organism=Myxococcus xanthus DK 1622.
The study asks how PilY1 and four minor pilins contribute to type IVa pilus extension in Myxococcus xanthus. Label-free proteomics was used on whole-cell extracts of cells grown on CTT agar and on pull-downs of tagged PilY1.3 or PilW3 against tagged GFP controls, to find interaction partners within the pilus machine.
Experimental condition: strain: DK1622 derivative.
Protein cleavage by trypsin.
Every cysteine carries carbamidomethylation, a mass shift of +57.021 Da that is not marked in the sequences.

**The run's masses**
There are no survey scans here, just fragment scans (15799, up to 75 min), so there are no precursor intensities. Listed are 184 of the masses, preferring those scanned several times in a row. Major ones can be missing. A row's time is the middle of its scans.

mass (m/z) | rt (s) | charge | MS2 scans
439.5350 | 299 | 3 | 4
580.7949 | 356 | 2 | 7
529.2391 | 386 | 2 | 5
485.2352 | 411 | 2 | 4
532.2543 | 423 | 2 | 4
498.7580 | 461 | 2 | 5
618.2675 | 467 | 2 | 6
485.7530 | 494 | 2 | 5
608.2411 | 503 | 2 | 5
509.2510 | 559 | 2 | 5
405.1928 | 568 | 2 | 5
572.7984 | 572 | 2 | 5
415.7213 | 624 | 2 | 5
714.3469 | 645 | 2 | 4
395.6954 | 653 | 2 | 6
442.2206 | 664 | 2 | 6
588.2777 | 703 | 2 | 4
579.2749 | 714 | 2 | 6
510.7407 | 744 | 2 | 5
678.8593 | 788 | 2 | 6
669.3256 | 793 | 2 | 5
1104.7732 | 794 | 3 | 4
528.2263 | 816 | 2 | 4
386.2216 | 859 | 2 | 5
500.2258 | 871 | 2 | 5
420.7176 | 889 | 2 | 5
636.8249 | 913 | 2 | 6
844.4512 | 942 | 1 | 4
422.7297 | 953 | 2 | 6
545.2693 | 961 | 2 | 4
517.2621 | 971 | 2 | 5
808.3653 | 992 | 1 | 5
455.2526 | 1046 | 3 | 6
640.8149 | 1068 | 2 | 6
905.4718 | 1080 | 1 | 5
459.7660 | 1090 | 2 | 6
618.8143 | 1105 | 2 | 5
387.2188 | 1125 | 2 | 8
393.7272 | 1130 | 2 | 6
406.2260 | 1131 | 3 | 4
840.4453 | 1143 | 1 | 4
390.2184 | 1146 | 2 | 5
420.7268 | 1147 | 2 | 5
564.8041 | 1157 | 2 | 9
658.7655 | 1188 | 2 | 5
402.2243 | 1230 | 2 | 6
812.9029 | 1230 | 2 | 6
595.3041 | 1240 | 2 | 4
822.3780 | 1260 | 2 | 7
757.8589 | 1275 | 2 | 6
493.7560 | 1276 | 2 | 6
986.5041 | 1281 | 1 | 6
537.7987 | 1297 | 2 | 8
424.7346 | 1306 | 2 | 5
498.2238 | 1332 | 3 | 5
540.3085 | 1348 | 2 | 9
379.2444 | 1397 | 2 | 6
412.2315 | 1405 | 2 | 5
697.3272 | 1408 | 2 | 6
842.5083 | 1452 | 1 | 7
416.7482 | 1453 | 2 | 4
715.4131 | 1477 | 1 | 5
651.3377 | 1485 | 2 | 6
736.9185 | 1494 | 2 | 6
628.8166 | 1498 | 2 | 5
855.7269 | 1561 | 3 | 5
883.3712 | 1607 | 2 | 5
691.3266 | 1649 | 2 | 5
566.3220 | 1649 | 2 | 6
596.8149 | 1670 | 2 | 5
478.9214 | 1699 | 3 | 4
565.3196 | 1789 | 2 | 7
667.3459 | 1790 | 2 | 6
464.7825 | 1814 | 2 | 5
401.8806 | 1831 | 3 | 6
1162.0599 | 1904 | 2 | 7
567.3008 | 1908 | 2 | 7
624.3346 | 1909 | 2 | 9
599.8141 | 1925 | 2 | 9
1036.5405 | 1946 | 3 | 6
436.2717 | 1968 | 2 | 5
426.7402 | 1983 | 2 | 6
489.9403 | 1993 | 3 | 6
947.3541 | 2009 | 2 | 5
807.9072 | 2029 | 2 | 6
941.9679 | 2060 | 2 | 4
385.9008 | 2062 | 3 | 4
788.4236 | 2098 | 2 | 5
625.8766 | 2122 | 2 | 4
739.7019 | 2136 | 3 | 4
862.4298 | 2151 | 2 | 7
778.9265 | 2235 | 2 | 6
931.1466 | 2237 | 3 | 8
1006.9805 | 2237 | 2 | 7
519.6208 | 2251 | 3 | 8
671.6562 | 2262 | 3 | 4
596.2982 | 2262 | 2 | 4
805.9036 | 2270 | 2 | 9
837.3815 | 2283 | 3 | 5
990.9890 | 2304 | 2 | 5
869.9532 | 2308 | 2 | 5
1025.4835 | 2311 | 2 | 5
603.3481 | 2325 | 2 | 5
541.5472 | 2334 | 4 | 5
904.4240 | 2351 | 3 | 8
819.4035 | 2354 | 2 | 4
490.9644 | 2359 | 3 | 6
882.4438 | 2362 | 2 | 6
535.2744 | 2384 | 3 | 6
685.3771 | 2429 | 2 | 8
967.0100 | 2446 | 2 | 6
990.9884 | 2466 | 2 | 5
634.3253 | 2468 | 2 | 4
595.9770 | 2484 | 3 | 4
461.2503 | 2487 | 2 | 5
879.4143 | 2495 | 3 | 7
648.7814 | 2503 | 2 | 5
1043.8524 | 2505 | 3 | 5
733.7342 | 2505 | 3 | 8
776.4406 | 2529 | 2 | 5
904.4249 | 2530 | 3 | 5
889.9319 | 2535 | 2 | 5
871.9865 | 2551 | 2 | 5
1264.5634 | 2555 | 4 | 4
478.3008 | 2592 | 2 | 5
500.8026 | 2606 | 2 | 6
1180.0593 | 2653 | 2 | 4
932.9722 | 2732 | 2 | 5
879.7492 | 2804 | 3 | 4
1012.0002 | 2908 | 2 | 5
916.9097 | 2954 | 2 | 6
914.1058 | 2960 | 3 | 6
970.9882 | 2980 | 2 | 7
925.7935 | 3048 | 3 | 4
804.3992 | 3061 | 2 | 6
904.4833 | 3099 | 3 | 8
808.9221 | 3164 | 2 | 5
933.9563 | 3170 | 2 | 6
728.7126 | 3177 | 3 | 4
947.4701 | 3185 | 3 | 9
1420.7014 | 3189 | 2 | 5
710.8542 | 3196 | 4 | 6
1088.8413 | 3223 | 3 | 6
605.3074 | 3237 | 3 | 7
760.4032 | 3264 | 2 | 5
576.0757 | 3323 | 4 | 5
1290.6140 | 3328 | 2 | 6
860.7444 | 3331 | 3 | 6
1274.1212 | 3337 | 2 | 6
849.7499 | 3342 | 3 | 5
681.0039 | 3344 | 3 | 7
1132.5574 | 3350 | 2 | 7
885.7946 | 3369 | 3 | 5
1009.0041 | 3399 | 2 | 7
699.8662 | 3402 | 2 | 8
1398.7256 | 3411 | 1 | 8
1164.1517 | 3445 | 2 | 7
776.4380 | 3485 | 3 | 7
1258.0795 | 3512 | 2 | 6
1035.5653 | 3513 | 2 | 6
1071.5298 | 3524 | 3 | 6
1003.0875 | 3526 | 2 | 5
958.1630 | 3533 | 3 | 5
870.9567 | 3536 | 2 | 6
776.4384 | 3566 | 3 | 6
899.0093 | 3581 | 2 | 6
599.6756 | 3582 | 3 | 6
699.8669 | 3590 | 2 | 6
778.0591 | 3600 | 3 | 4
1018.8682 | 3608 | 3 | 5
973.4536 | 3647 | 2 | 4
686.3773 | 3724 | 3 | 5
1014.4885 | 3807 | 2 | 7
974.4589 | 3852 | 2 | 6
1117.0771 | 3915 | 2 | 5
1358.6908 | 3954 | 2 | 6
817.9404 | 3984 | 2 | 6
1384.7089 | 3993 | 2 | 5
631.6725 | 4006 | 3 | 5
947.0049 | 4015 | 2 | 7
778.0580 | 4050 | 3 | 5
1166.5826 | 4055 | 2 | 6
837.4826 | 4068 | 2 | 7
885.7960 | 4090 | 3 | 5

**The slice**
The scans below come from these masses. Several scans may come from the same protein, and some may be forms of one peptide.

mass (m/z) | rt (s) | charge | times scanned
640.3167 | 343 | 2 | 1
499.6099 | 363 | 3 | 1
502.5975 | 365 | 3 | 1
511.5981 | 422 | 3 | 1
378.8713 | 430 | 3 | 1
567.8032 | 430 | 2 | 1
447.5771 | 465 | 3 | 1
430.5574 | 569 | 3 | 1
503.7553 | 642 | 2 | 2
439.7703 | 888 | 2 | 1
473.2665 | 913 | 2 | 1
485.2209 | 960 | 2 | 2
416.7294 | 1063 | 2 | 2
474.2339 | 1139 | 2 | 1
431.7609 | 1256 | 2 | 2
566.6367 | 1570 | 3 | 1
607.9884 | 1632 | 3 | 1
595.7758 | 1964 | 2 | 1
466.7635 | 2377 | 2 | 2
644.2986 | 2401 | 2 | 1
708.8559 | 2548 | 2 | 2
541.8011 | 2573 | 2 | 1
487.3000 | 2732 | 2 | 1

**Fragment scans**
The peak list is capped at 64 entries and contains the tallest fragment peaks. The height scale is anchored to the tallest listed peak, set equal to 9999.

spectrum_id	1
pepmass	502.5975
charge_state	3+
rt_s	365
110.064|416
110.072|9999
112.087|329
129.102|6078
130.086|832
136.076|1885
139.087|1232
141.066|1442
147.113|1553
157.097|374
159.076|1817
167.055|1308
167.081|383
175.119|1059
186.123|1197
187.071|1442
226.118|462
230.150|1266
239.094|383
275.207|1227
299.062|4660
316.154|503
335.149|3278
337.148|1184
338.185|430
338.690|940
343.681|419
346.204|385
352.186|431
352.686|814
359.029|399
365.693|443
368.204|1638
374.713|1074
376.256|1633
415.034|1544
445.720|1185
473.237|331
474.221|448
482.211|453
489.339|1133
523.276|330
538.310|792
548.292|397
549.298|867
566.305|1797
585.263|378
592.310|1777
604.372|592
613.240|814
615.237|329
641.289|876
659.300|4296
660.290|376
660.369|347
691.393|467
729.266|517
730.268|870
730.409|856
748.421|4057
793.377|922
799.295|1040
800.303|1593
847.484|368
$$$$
Proposed sequence: GEGKSEAVGSDITKK 99%
Annotated peaks: y1 at 147.113, y2 at 275.207, y3 at 376.256, y4 at 489.339, y5 at 604.372, y6 at 691.393, y6++ at 346.204, y7 at 748.421, y7++ at 374.713, y8 at 847.484, y13++ at 660.369, b2 at 187.071, b7 at 659.300, y1-H2O at 129.102, y1-NH3 at 130.086, y7-H2O at 730.409, b7-H2O at 641.289, a2 at 159.076

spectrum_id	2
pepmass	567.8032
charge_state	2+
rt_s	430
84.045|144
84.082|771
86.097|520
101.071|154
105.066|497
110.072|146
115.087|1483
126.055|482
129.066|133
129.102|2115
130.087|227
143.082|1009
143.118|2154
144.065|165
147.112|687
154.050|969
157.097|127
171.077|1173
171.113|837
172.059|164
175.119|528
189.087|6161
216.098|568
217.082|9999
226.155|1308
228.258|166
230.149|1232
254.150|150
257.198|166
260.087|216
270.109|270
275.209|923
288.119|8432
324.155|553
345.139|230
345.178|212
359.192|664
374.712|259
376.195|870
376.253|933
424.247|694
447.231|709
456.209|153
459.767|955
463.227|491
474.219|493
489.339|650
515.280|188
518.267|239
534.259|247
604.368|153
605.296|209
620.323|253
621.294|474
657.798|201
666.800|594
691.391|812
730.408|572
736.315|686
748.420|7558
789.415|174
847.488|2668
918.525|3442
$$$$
Against scan 1, the neutral mass is about 371.18 Da lighter. Recurring here: that scan's y2, y3, y4, y5, y6, y7, y7++ and y8. Shifted by that mass: scan 1's b7 to 288.119 (b3 here).
Proposed sequence: SEAVGSDITKK 99%
Annotated peaks: y1 at 147.112, y2 at 275.209, y3 at 376.253, y4 at 489.339, y5 at 604.368, y6 at 691.391, y7 at 748.420, y7++ at 374.712, y8 at 847.488, y8++ at 424.247, y9 at 918.525, y9++ at 459.767, b2 at 217.082, b3 at 288.119, y1-H2O at 129.102, y1-NH3 at 130.087, y2-H2O at 257.198, y7-H2O at 730.408, y10-H2O++ at 515.280, b3-H2O at 270.109, a2 at 189.087, internal AV-CO at 143.118, internal VG at 157.097, internal AV at 171.113, internal TK at 230.149, internal GSD at 260.087, E-H2O immonium at 84.045, K-NH3 immonium at 84.082, L/I immonium at 86.097

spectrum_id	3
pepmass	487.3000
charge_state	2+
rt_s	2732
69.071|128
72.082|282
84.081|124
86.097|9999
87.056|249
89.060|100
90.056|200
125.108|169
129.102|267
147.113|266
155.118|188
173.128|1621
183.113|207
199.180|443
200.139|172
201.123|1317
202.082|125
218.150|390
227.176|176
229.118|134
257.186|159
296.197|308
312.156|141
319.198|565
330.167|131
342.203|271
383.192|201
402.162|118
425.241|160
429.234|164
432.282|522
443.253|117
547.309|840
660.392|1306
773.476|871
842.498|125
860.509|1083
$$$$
Proposed sequence: LSIIDLTAK 50% / ISIIDLTAK 50%
Annotated peaks (first sequence): y1 at 147.113, y2 at 218.150, y3 at 319.198, y4 at 432.282, y5 at 547.309, y6 at 660.392, y7 at 773.476, y8 at 860.509, b2 at 201.123, y1-H2O at 129.102, y2-H2O at 200.139, y8-H2O at 842.498, b2-H2O at 183.113, b3-H2O at 296.197, a2 at 173.128, internal II-CO at 199.180, internal II at 227.176, internal ID at 229.118, internal DLT-H2O at 312.156, internal DLT at 330.167, internal IID at 342.203, internal SIID at 429.234, internal IDLT at 443.253, K-NH3 immonium at 84.081, L/I immonium at 86.097

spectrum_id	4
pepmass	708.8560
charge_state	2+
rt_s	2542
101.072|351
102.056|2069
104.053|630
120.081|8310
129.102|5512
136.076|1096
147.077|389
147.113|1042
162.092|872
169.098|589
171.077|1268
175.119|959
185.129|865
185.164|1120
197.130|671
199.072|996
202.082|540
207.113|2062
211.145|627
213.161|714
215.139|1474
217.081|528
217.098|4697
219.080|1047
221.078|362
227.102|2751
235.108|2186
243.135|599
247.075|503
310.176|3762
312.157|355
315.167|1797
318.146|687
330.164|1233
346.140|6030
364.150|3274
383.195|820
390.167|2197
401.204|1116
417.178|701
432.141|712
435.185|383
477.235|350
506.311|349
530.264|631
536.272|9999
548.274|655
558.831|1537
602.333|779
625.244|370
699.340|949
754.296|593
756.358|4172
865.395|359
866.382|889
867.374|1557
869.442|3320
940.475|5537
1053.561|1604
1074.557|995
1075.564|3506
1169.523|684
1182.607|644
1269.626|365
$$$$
Proposed sequence: FSEIALGYPEYK 99%
Annotated peaks: y1 at 147.113, y2 at 310.176, y4 at 536.272, y5 at 699.340, y6 at 756.358, y7 at 869.442, y8 at 940.475, y9 at 1053.561, y10 at 1182.607, y11 at 1269.626, b2 at 235.108, b3 at 364.150, b4 at 477.235, b5 at 548.274, y1-H2O at 129.102, b2-H2O at 217.098, b3-H2O at 346.140, b5-H2O at 530.264, a2 at 207.113, internal IA at 185.129, internal SE-H2O at 199.072, internal EI-CO at 215.139, internal SE at 217.081, internal PE at 227.102, internal EI at 243.135, internal SEI-H2O at 312.157, internal GYP at 318.146, internal SEI at 330.164, internal YPE at 390.167, internal SEIA at 401.204, E immonium at 102.056, F immonium at 120.081, Y immonium at 136.076

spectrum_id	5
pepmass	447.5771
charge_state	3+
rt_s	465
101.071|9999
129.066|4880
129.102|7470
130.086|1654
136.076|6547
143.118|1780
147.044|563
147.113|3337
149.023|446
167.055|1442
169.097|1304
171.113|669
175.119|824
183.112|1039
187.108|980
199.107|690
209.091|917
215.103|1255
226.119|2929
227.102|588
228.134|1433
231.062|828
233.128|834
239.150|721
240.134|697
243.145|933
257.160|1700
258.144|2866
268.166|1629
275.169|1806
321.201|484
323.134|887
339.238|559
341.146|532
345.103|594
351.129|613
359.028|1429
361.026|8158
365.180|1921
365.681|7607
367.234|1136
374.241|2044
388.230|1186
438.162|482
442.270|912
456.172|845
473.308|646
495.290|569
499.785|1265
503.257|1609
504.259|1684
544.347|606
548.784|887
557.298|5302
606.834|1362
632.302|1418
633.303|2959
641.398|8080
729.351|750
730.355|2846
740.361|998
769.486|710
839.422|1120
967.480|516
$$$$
Proposed sequence: GAVDDNKPAVVQK 99%
Annotated peaks: y1 at 147.113, y2 at 275.169, y3 at 374.241, y4 at 473.308, y5 at 544.347, y6 at 641.398, y6++ at 321.201, y7 at 769.486, y8++ at 442.270, y9++ at 499.785, y10++ at 557.298, y11++ at 606.834, b2 at 129.066, b3 at 228.134, b10 at 967.480, y1-H2O at 129.102, y1-NH3 at 130.086, y2-H2O at 257.160, y2-NH3 at 258.144, y10-NH3++ at 548.784, a2 at 101.071, internal PAV at 268.166, internal DDN at 345.103, internal PAVV at 367.234, internal PAVVQ at 495.290

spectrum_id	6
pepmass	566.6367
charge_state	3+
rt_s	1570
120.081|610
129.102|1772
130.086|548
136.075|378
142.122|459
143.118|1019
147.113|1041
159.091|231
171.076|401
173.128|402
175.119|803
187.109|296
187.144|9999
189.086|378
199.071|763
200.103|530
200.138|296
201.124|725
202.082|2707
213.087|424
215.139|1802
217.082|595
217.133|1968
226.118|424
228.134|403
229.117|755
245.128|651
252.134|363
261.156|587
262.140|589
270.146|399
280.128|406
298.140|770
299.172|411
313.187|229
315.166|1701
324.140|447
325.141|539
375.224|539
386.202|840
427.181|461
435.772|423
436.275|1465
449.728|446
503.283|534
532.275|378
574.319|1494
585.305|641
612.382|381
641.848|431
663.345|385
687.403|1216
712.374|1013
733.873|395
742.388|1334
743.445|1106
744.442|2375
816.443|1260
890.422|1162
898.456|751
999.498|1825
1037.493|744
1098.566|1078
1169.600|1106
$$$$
Proposed sequence: TLSNLAVTWHNEGKK 99%
Annotated peaks: y1 at 147.113, y6 at 712.374, y7 at 898.456, y7++ at 449.728, y8 at 999.498, y9 at 1098.566, y10 at 1169.600, y10++ at 585.305, y11++ at 641.848, y13++ at 742.388, b2 at 215.139, y1-H2O at 129.102, y1-NH3 at 130.086, y13-NH3++ at 733.873, a2 at 187.144, internal NLA at 299.172, internal LSN at 315.166, internal SNLA at 386.202, W immonium at 159.091

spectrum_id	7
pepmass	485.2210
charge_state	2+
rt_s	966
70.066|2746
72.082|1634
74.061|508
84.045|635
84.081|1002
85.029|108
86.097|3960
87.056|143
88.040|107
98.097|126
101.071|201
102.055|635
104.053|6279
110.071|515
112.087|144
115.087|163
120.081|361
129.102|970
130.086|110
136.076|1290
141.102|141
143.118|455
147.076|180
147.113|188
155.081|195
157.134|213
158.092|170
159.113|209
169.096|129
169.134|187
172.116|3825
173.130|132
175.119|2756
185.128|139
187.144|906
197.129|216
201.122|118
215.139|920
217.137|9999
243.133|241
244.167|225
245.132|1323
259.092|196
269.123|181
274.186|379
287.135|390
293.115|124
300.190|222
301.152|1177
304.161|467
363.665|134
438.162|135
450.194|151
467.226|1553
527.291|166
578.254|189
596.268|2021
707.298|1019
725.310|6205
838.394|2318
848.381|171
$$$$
Proposed sequence: MLEEYER 99%
Annotated peaks: y1 at 175.119, y2 at 304.161, y3 at 467.226, y4 at 596.268, y5 at 725.310, y6 at 838.394, b2 at 245.132, y1-NH3 at 158.092, y2-NH3 at 287.135, y3-NH3 at 450.194, y4-H2O at 578.254, y5-H2O at 707.298, a2 at 217.137, internal LE-CO at 215.139, internal LE at 243.133, internal EE at 259.092, internal EY at 293.115, E-H2O immonium at 84.045, L/I immonium at 86.097, E immonium at 102.055, M immonium at 104.053, R-NH3 immonium at 112.087, Y immonium at 136.076

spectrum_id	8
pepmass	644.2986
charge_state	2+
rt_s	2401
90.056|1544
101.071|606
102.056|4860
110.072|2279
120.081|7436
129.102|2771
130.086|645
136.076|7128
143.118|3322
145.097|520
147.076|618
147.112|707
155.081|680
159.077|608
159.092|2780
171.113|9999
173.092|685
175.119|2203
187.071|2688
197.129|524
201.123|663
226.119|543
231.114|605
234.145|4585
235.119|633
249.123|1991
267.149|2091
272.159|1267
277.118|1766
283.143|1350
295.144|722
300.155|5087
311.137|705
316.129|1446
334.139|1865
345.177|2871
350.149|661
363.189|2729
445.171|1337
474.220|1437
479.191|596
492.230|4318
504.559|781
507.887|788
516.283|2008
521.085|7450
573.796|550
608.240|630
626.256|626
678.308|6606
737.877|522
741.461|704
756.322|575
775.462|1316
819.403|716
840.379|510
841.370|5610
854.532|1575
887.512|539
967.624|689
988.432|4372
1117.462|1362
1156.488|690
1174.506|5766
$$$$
Proposed sequence: LGEFYWEESK 99%
Annotated peaks: y1 at 147.112, y2 at 234.145, y3 at 363.189, y4 at 492.230, y5 at 678.308, y6 at 841.370, y7 at 988.432, y9 at 1174.506, b2 at 171.113, b3 at 300.155, y1-H2O at 129.102, y1-NH3 at 130.086, y3-H2O at 345.177, y4-H2O at 474.220, y9-H2O at 1156.488, a2 at 143.118, a3 at 272.159, internal GE-CO at 159.077, internal GE at 187.071, internal EF-CO at 249.123, internal EF at 277.118, internal FY-CO at 283.143, internal FY at 311.137, internal WE at 316.129, internal GEF at 334.139, internal YW at 350.149, internal WEE at 445.171, internal YWE at 479.191, internal EFYW at 626.256, E immonium at 102.056, F immonium at 120.081, Y immonium at 136.076, W immonium at 159.092

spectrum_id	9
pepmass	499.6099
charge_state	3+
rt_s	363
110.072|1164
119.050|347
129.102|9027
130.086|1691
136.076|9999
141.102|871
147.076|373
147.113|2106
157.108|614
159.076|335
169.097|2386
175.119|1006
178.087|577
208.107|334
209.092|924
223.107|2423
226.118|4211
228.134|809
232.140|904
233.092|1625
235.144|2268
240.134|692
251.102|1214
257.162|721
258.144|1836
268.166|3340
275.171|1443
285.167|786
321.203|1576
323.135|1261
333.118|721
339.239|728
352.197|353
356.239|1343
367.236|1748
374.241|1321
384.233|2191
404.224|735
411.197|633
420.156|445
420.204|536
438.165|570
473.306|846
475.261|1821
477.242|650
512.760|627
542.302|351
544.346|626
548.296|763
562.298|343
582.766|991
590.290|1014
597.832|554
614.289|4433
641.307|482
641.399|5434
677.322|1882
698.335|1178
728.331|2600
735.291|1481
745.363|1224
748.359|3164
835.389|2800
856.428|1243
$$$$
Relative to scan 5, this peptide measures about 156.10 Da heavier. Recurring here: that scan's y1, y2, y3, y4, y5, y6 and y6++. Shifted by that mass: scan 5's b2 to 285.167 (b3 here), b3 to 384.233 (b4 here).
Proposed sequence: RGAVDDNKPAVVQK 99%
Annotated peaks: y1 at 147.113, y2 at 275.171, y3 at 374.241, y4 at 473.306, y5 at 544.346, y6 at 641.399, y6++ at 321.203, b3 at 285.167, b4 at 384.233, b6 at 614.289, b7 at 728.331, b8 at 856.428, b9++ at 477.242, b10++ at 512.760, b11++ at 562.298, y1-H2O at 129.102, y1-NH3 at 130.086, y2-H2O at 257.162, y2-NH3 at 258.144, y10-H2O++ at 548.296, y11-H2O++ at 597.832, b8-NH3++ at 420.204, a4 at 356.239, internal GAV at 228.134, internal PAV at 268.166, internal PAVV at 367.236

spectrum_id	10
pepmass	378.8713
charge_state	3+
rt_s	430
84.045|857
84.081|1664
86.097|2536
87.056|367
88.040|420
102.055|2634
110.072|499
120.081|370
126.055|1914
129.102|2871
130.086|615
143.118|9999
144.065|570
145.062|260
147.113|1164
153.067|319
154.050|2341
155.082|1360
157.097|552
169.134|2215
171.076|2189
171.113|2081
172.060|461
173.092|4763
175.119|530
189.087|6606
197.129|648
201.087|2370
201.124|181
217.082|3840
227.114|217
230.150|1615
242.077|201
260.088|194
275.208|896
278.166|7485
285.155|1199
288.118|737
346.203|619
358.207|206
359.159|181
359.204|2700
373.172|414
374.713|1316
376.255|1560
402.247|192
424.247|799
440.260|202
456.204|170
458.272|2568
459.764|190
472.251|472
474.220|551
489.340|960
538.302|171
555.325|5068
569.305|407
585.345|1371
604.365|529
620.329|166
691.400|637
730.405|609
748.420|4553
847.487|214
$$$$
The same neutral mass as scan 2, in a different charge state and at about the same time. Shared peaks include that scan's y4, y5, y6, y7, y7++, y8, y8++ and y9++.
Proposed sequence: SEAVGSDITKK 99%
Annotated peaks: y1 at 147.113, y2 at 275.208, y3 at 376.255, y4 at 489.340, y5 at 604.365, y6 at 691.400, y6++ at 346.203, y7 at 748.420, y7++ at 374.713, y8 at 847.487, y8++ at 424.247, y9++ at 459.764, b2 at 217.082, b3 at 288.118, y1-H2O at 129.102, y1-NH3 at 130.086, y7-H2O at 730.405, a2 at 189.087, internal GSD-H2O at 242.077, internal GSD at 260.088, internal VGSD at 359.159, internal GSDI at 373.172, E-H2O immonium at 84.045, K-NH3 immonium at 84.081, L/I immonium at 86.097, D immonium at 88.040, E immonium at 102.055

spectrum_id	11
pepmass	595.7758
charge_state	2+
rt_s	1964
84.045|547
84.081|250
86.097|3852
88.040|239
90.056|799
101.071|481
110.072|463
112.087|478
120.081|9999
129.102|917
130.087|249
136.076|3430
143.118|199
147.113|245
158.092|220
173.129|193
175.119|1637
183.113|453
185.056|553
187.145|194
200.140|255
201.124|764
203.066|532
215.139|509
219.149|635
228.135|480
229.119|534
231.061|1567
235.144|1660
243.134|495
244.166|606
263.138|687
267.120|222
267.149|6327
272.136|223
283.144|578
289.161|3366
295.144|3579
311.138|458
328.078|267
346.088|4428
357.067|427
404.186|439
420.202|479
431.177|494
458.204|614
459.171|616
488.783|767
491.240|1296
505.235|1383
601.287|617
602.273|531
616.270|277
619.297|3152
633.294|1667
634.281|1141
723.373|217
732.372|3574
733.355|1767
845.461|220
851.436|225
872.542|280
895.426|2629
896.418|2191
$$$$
Proposed sequence: DDDLIQAMNR 99%
Annotated peaks: y1 at 175.119, y2 at 289.161, y3 at 420.202, y4 at 491.240, y5 at 619.297, y7 at 845.461, b2 at 231.061, b3 at 346.088, b4 at 459.171, y1-NH3 at 158.092, y2-NH3 at 272.136, y5-NH3 at 602.273, b3-H2O at 328.078, a1 at 88.040, a2 at 203.066, a4 at 431.177, Q-NH3 immonium at 84.045, L/I immonium at 86.097, Q immonium at 101.071, R-NH3 immonium at 112.087
Probably co-isolated: FFYVQTDGGR, 2+, precursor 595.29. Ions: b2 at 295.144, y4 at 404.186, b3 at 458.204, y5 at 505.235, y6 at 633.294, y8 at 895.426

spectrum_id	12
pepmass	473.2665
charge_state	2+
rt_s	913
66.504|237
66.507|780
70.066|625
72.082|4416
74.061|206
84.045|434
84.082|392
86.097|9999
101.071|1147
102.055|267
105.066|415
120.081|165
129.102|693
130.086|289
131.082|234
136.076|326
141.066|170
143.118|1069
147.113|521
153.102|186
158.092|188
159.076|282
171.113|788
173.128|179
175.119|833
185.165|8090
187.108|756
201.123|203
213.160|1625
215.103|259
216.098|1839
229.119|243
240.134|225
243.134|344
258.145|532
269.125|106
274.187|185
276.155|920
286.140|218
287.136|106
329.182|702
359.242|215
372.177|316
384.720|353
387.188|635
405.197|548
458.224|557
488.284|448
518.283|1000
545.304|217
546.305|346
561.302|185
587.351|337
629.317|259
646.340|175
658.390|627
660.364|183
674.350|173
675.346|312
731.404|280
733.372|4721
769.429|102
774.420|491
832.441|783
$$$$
Proposed sequence: LVSQLEEK 99%
Annotated peaks: y1 at 147.113, y2 at 276.155, y3 at 405.197, y4 at 518.283, y5 at 646.340, y6 at 733.372, y7 at 832.441, b2 at 213.160, y1-H2O at 129.102, y1-NH3 at 130.086, y2-H2O at 258.145, y3-H2O at 387.188, y5-NH3 at 629.317, a2 at 185.165, internal VS at 187.108, internal SQ at 216.098, internal LE at 243.134, internal SQL at 329.182, internal LEE at 372.177, internal SQLE at 458.224, V immonium at 72.082, E-H2O immonium at 84.045, K-NH3 immonium at 84.082, L/I immonium at 86.097, Q immonium at 101.071, E immonium at 102.055

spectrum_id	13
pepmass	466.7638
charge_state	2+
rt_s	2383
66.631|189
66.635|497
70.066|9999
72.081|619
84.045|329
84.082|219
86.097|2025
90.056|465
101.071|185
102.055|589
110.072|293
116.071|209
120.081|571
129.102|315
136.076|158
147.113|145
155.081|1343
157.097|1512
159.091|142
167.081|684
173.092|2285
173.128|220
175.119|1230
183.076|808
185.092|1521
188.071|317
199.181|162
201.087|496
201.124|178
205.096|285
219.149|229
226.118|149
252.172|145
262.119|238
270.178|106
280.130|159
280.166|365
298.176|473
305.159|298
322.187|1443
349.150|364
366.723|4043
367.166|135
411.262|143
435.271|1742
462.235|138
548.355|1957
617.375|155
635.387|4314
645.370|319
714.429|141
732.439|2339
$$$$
Proposed sequence: EAPSLLFR 99%
Annotated peaks: y1 at 175.119, y2 at 322.187, y3 at 435.271, y4 at 548.355, y5 at 635.387, y6 at 732.439, y6++ at 366.723, b2 at 201.087, y2-NH3 at 305.159, y5-H2O at 617.375, y6-H2O at 714.429, b2-H2O at 183.076, b3-H2O at 280.130, a1 at 102.055, a2 at 173.092, internal PS-CO at 157.097, internal PS-H2O at 167.081, internal SL-CO at 173.128, internal PS at 185.092, internal SL at 201.124, internal PSL-H2O at 280.166, internal PSL at 298.176, internal PSLL at 411.262, P immonium at 70.066, E-H2O immonium at 84.045, L/I immonium at 86.097, F immonium at 120.081

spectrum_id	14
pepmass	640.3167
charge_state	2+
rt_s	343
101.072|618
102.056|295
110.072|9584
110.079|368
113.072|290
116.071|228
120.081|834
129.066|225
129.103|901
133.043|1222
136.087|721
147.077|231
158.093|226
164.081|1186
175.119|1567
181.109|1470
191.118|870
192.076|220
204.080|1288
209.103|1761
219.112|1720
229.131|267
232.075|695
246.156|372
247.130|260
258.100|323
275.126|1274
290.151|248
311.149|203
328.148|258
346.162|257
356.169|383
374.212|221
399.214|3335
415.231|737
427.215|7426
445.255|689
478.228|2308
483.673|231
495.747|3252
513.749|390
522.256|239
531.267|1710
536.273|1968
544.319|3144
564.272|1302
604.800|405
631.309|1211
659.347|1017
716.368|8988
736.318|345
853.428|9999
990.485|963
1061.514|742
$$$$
Proposed sequence: AFAHHGDVAQAR 99%
Annotated peaks: y1 at 175.119, y2 at 246.156, y3 at 374.212, y4 at 445.255, y5 at 544.319, y6 at 659.347, y7 at 716.368, y8 at 853.428, y9 at 990.485, y9++ at 495.747, y10 at 1061.514, y10++ at 531.267, y11++ at 604.800, b2 at 219.112, b3 at 290.151, b4 at 427.215, b5 at 564.272, b6++ at 311.149, b7 at 736.318, y1-NH3 at 158.093, y2-NH3 at 229.131, y10-H2O++ at 522.256, a2 at 191.118, a4 at 399.214, a5 at 536.273, precursor-H2O++ at 631.309, internal AH-CO at 181.109, internal AH at 209.103, internal HH-CO at 247.130, internal HH at 275.126, internal AHH at 346.162, internal FAH at 356.169, Q immonium at 101.072, H immonium at 110.072, F immonium at 120.081

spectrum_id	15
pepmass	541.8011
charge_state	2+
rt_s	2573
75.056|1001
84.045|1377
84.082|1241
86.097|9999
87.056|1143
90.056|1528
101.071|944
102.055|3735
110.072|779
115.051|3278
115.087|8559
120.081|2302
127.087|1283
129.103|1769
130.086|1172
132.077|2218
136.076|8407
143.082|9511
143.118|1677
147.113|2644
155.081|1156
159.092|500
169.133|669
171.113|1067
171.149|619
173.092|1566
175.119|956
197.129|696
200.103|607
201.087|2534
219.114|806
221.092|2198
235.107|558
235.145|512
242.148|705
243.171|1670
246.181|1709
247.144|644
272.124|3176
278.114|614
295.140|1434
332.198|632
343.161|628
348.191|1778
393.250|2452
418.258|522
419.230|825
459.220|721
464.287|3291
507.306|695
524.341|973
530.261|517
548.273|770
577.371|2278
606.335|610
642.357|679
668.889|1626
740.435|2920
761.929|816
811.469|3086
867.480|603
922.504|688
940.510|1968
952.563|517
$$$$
Proposed sequence: AAEAYLAFVK 90%
Annotated peaks: y1 at 147.113, y2 at 246.181, y3 at 393.250, y4 at 464.287, y5 at 577.371, y6 at 740.435, y7 at 811.469, y8 at 940.510, b2 at 143.082, b3 at 272.124, b4 at 343.161, y1-H2O at 129.103, y1-NH3 at 130.086, y8-H2O at 922.504, a2 at 115.087, internal AE-CO at 173.092, internal AE at 201.087, internal AF at 219.114, internal AY at 235.107, internal FV at 247.144, internal LAF at 332.198, internal AYL at 348.191, internal AYLA at 419.230, E-H2O immonium at 84.045, K-NH3 immonium at 84.082, L/I immonium at 86.097, E immonium at 102.055, F immonium at 120.081, Y immonium at 136.076

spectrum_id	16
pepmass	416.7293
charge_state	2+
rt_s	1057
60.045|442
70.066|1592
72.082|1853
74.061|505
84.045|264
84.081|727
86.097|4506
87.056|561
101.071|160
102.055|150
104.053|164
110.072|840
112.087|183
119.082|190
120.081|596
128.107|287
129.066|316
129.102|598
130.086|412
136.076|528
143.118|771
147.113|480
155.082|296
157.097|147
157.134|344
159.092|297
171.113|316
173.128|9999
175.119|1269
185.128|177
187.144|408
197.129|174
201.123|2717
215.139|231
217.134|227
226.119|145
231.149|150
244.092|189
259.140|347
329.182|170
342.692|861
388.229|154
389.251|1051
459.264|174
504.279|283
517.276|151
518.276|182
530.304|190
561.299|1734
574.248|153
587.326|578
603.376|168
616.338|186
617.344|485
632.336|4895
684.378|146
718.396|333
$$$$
Proposed sequence: SLAGDITR 99%
Annotated peaks: y1 at 175.119, y3 at 389.251, y4 at 504.279, y5 at 561.299, y6 at 632.336, b2 at 201.123, b4 at 329.182, y2-NH3 at 259.140, a1 at 60.045, a2 at 173.128, internal AG-CO at 101.071, internal AG at 129.066, internal LA-CO at 157.134, internal LA at 185.128, internal IT-CO at 187.144, internal IT-H2O at 197.129, internal IT at 215.139, internal AGD at 244.092, T immonium at 74.061, L/I immonium at 86.097, R-NH3 immonium at 112.087

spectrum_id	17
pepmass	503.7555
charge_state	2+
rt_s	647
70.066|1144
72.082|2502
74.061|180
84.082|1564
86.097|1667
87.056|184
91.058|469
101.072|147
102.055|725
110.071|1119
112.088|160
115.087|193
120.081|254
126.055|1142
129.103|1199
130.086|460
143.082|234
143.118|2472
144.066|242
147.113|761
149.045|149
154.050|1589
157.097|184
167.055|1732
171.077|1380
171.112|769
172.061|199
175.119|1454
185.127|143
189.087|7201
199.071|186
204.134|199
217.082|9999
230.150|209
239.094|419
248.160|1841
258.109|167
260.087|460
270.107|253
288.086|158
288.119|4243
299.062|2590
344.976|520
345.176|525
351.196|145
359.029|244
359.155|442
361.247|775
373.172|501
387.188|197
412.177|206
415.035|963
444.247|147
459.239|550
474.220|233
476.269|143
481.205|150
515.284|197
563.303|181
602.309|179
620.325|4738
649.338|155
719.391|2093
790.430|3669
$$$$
Compared with scan 2, this peptide measures about 128.10 Da lighter. The peaks in common include scan 2's b2, b3 and y1. Moved by the same mass: scan 2's y3 to 248.160 (y2 here), y4 to 361.247 (y3 here), y5 to 476.269 (y4 here), y6 to 563.303 (y5 here), y7 to 620.325 (y6 here).
Proposed sequence: SEAVGSDITK 99%
Annotated peaks: y1 at 147.113, y2 at 248.160, y3 at 361.247, y4 at 476.269, y5 at 563.303, y6 at 620.325, y7 at 719.391, y8 at 790.430, b2 at 217.082, b3 at 288.119, b4 at 387.188, y1-H2O at 129.103, y1-NH3 at 130.086, y2-H2O at 230.150, y6-H2O at 602.309, y7-H2O++ at 351.196, b2-H2O at 199.071, b3-H2O at 270.107, a2 at 189.087, internal AV-CO at 143.118, internal VG at 157.097, internal AV at 171.112, internal GSD at 260.087, internal VGSD at 359.155, internal GSDI at 373.172, V immonium at 72.082, T immonium at 74.061, K-NH3 immonium at 84.082, L/I immonium at 86.097, E immonium at 102.055

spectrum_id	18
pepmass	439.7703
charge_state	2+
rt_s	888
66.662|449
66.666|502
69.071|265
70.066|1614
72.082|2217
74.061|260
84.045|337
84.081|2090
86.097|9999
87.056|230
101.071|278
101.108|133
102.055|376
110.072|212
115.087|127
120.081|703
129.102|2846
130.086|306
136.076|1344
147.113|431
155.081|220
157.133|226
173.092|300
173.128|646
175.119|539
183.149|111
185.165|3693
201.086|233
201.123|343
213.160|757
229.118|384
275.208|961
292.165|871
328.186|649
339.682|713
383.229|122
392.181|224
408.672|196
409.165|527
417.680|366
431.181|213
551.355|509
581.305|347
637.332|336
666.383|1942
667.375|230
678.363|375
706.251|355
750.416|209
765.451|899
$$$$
Proposed sequence: IVDLYKK 99%
Annotated peaks: y1 at 147.113, y2 at 275.208, y4 at 551.355, y5 at 666.383, y6 at 765.451, y6++ at 383.229, b2 at 213.160, b3 at 328.186, y1-H2O at 129.102, y1-NH3 at 130.086, a2 at 185.165, internal DL-CO at 201.123, internal DL at 229.118, internal YK at 292.165, internal DLY at 392.181, V immonium at 72.082, K-NH3 immonium at 84.081, L/I immonium at 86.097, K immonium at 101.108, Y immonium at 136.076

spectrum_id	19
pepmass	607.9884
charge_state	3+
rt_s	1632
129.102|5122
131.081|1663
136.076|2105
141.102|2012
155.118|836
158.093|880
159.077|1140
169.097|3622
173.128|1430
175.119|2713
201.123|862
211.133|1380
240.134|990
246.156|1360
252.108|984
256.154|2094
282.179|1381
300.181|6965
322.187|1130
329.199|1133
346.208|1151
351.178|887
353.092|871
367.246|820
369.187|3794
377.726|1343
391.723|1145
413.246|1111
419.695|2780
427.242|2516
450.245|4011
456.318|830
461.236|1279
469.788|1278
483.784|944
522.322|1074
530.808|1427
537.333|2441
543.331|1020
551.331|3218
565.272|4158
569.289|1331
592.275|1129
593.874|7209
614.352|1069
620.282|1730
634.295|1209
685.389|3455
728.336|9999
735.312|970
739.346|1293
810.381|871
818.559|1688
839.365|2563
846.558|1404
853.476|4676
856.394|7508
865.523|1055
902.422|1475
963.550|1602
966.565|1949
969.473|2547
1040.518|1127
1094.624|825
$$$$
Proposed sequence: KKEEVAPALQYDQFR 99%
Annotated peaks: y1 at 175.119, y2 at 322.187, y3 at 450.245, y4 at 565.272, y5 at 728.336, y6 at 856.394, y7 at 969.473, y8 at 1040.518, y9++ at 569.289, b2++ at 129.102, b5 at 614.352, b6 at 685.389, b7++ at 391.723, b8 at 853.476, b8++ at 427.242, b9 at 966.565, b9++ at 483.784, b10 at 1094.624, y1-NH3 at 158.093, y6-NH3 at 839.365, y6-H2O++ at 419.695, internal AP-CO at 141.102, internal AP at 169.097, internal APA at 240.134, internal PAL at 282.179, Y immonium at 136.076

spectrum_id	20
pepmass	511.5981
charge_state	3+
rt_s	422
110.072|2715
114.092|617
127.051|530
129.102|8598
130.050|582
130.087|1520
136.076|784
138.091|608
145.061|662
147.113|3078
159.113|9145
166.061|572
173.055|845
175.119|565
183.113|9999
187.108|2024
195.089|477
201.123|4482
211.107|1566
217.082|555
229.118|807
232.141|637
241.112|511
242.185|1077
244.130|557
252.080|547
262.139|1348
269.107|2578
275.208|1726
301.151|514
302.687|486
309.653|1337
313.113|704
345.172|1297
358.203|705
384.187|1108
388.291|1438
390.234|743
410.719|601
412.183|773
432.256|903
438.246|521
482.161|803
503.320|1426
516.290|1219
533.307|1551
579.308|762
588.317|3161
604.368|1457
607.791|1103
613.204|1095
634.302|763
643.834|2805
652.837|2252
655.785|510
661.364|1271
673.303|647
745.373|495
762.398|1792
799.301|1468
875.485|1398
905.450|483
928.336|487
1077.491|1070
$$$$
Proposed sequence: EVEGSGVIKEDKDK 99%
Annotated peaks: y1 at 147.113, y2 at 262.139, y3 at 390.234, y5 at 634.302, y6 at 762.398, y7 at 875.485, y7++ at 438.246, y9++ at 516.290, y11++ at 588.317, y12++ at 652.837, b2 at 229.118, y1-H2O at 129.102, y1-NH3 at 130.087, y2-H2O at 244.130, y3-NH3++ at 187.108, y6-NH3 at 745.373, y11-H2O++ at 579.308, y12-H2O++ at 643.834, b2-H2O at 211.107, a2 at 201.123, internal GSGV at 301.151

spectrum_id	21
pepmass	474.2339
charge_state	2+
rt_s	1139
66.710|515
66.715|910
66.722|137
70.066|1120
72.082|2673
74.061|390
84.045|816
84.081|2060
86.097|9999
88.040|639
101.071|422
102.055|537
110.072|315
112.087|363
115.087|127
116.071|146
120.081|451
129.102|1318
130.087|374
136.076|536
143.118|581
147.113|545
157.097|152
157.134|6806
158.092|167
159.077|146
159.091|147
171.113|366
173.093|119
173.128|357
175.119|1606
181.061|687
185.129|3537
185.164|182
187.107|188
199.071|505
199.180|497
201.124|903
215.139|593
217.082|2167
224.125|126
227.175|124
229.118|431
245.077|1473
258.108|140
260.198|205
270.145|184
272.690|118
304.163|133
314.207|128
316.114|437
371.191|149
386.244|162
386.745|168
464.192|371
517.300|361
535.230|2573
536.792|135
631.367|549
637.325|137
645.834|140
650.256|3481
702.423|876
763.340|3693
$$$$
Proposed sequence: ALLDACER 99%
Annotated peaks: y1 at 175.119, y2 at 304.163, y3 at 464.192, y4 at 535.230, y5 at 650.256, y6 at 763.340, b2 at 185.129, y1-NH3 at 158.092, a2 at 157.134, internal LL-CO at 199.180, internal LD-CO at 201.124, internal LL at 227.175, internal LD at 229.118, E-H2O immonium at 84.045, L/I immonium at 86.097, D immonium at 88.040, E immonium at 102.055, R-NH3 immonium at 112.087

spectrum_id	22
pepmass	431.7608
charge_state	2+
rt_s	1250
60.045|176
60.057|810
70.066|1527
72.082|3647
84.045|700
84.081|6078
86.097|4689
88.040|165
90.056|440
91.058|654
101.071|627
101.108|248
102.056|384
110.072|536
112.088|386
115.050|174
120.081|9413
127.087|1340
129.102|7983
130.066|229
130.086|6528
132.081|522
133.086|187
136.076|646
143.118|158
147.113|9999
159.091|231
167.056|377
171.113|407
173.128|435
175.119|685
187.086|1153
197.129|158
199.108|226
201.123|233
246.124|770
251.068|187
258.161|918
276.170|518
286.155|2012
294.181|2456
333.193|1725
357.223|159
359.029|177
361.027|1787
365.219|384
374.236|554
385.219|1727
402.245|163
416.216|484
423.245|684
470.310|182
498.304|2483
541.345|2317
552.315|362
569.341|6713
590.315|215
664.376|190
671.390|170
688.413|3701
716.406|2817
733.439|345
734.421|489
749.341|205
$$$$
Proposed sequence: RVEIAFK 95%
Annotated peaks: y1 at 147.113, y2 at 294.181, y3 at 365.219, b3 at 385.219, b4 at 498.304, b5 at 569.341, b6 at 716.406, y1-H2O at 129.102, y1-NH3 at 130.086, y5-NH3 at 590.315, b5-NH3 at 552.315, b5-H2O++ at 276.170, a3 at 357.223, a4 at 470.310, a5 at 541.345, a6 at 688.413, precursor-NH3++ at 423.245, V immonium at 72.082, E-H2O immonium at 84.045, K-NH3 immonium at 84.081, L/I immonium at 86.097, K immonium at 101.108, E immonium at 102.056, R-NH3 immonium at 112.088, F immonium at 120.081

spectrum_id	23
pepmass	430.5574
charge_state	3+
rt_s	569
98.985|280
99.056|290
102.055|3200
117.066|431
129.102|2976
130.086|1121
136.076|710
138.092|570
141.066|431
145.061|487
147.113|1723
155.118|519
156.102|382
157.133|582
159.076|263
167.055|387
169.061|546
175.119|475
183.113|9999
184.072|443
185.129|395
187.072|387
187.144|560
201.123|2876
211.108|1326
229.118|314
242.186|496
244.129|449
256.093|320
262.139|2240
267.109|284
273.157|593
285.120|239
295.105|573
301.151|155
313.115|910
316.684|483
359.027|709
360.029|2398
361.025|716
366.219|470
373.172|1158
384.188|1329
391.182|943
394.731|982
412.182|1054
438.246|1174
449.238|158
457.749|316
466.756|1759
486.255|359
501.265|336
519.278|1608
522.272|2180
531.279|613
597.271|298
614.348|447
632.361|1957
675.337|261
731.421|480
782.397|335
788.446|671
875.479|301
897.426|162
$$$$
Compared with scan 20, the neutral mass is about 243.12 Da lighter. Shared peaks include that scan's b2, y1 and y2. Shifted by that mass, divided by the ion's charge: that scan's y5 to 391.182 (y3 here), y6 to 519.278 (y4 here), y7 to 632.361 (y5 here), y7++ to 316.684 (y5++ here), y9++ to 394.731 (y7++ here).
Proposed sequence: EVEGSGVIKEDK 99%
Annotated peaks: y1 at 147.113, y2 at 262.139, y3 at 391.182, y4 at 519.278, y5 at 632.361, y5++ at 316.684, y6++ at 366.219, y7 at 788.446, y7++ at 394.731, y8 at 875.479, y8++ at 438.246, y9++ at 466.756, y10++ at 531.279, b2 at 229.118, y1-H2O at 129.102, y1-NH3 at 130.086, y2-H2O at 244.129, y3-H2O at 373.172, y4-H2O at 501.265, y5-H2O at 614.348, y9-H2O++ at 457.749, y10-H2O++ at 522.272, b2-H2O at 211.108, a1 at 102.055, a2 at 201.123, internal GS-CO at 117.066, internal GS at 145.061, internal EG-CO at 159.076, internal EG-H2O at 169.061, internal EG at 187.072, internal IK at 242.186, internal GSGV at 301.151, internal IKED at 486.255

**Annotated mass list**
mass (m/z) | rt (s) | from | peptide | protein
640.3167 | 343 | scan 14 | AFAHHGDVAQAR | Tetratricopeptide repeat protein (Q1D2U5)
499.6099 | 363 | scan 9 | RGAVDDNKPAVVQK | Tetratricopeptide repeat protein (Q1D2U5)
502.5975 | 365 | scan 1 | GEGKSEAVGSDITKK | Tetratricopeptide repeat protein (Q1D2U5)
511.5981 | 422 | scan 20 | EVEGSGVIKEDKDK | Tetratricopeptide repeat protein (Q1D2U5)
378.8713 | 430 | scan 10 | SEAVGSDITKK | Tetratricopeptide repeat protein (Q1D2U5)
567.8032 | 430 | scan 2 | SEAVGSDITKK | Tetratricopeptide repeat protein (Q1D2U5)
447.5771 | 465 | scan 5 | GAVDDNKPAVVQK | Tetratricopeptide repeat protein (Q1D2U5)
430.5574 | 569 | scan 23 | EVEGSGVIKEDK | Tetratricopeptide repeat protein (Q1D2U5)
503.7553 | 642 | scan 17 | SEAVGSDITK | Tetratricopeptide repeat protein (Q1D2U5)
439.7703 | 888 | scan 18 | IVDLYKK | Tetratricopeptide repeat protein (Q1D2U5)
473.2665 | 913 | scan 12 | LVSQLEEK | Tetratricopeptide repeat protein (Q1D2U5)
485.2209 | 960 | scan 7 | MLEEYER | Tetratricopeptide repeat protein (Q1D2U5)
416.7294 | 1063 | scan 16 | SLAGDITR | Tetratricopeptide repeat protein (Q1D2U5)
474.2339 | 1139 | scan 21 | ALLDACER | Tetratricopeptide repeat protein (Q1D2U5)
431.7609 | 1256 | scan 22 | RVEIAFK | Tetratricopeptide repeat protein (Q1D2U5)
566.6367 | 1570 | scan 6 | TLSNLAVTWHNEGKK | Tetratricopeptide repeat protein (Q1D2U5)
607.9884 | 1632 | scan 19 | KKEEVAPALQYDQFR | Tetratricopeptide repeat protein (Q1D2U5)
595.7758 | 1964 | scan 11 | DDDLIQAMNR | Tetratricopeptide repeat protein (Q1D2U5)
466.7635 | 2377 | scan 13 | EAPSLLFR | Tetratricopeptide repeat protein (Q1D2U5)
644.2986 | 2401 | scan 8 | LGEFYWEESK | Tetratricopeptide repeat protein (Q1D2U5)
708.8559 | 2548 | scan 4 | FSEIALGYPEYK | Tetratricopeptide repeat protein (Q1D2U5)
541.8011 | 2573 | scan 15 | AAEAYLAFVK | Tetratricopeptide repeat protein (Q1D2U5)
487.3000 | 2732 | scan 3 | LSIIDLTAK (I or L uncertain) | Tetratricopeptide repeat protein (Q1D2U5)

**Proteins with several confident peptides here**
- Scans 1, 2, 3, 4, 5, 6, 7, 8, 9, 10, 11, 12, 13, 14, 15, 16, 17, 18, 19, 20, 21, 22 and 23: 22 peptides of Tetratricopeptide repeat protein (MXAN_4870, Q1D2U5). These scans cover residues 67-74, 77-91, 121-138, 148-157, 342-353, 436-449, 462-476, 579-593, 602-609, 620-626, 644-655, 716-723, 729-738, 834-847, 895-903, 913-919 and 935-941 of its 1218 residues.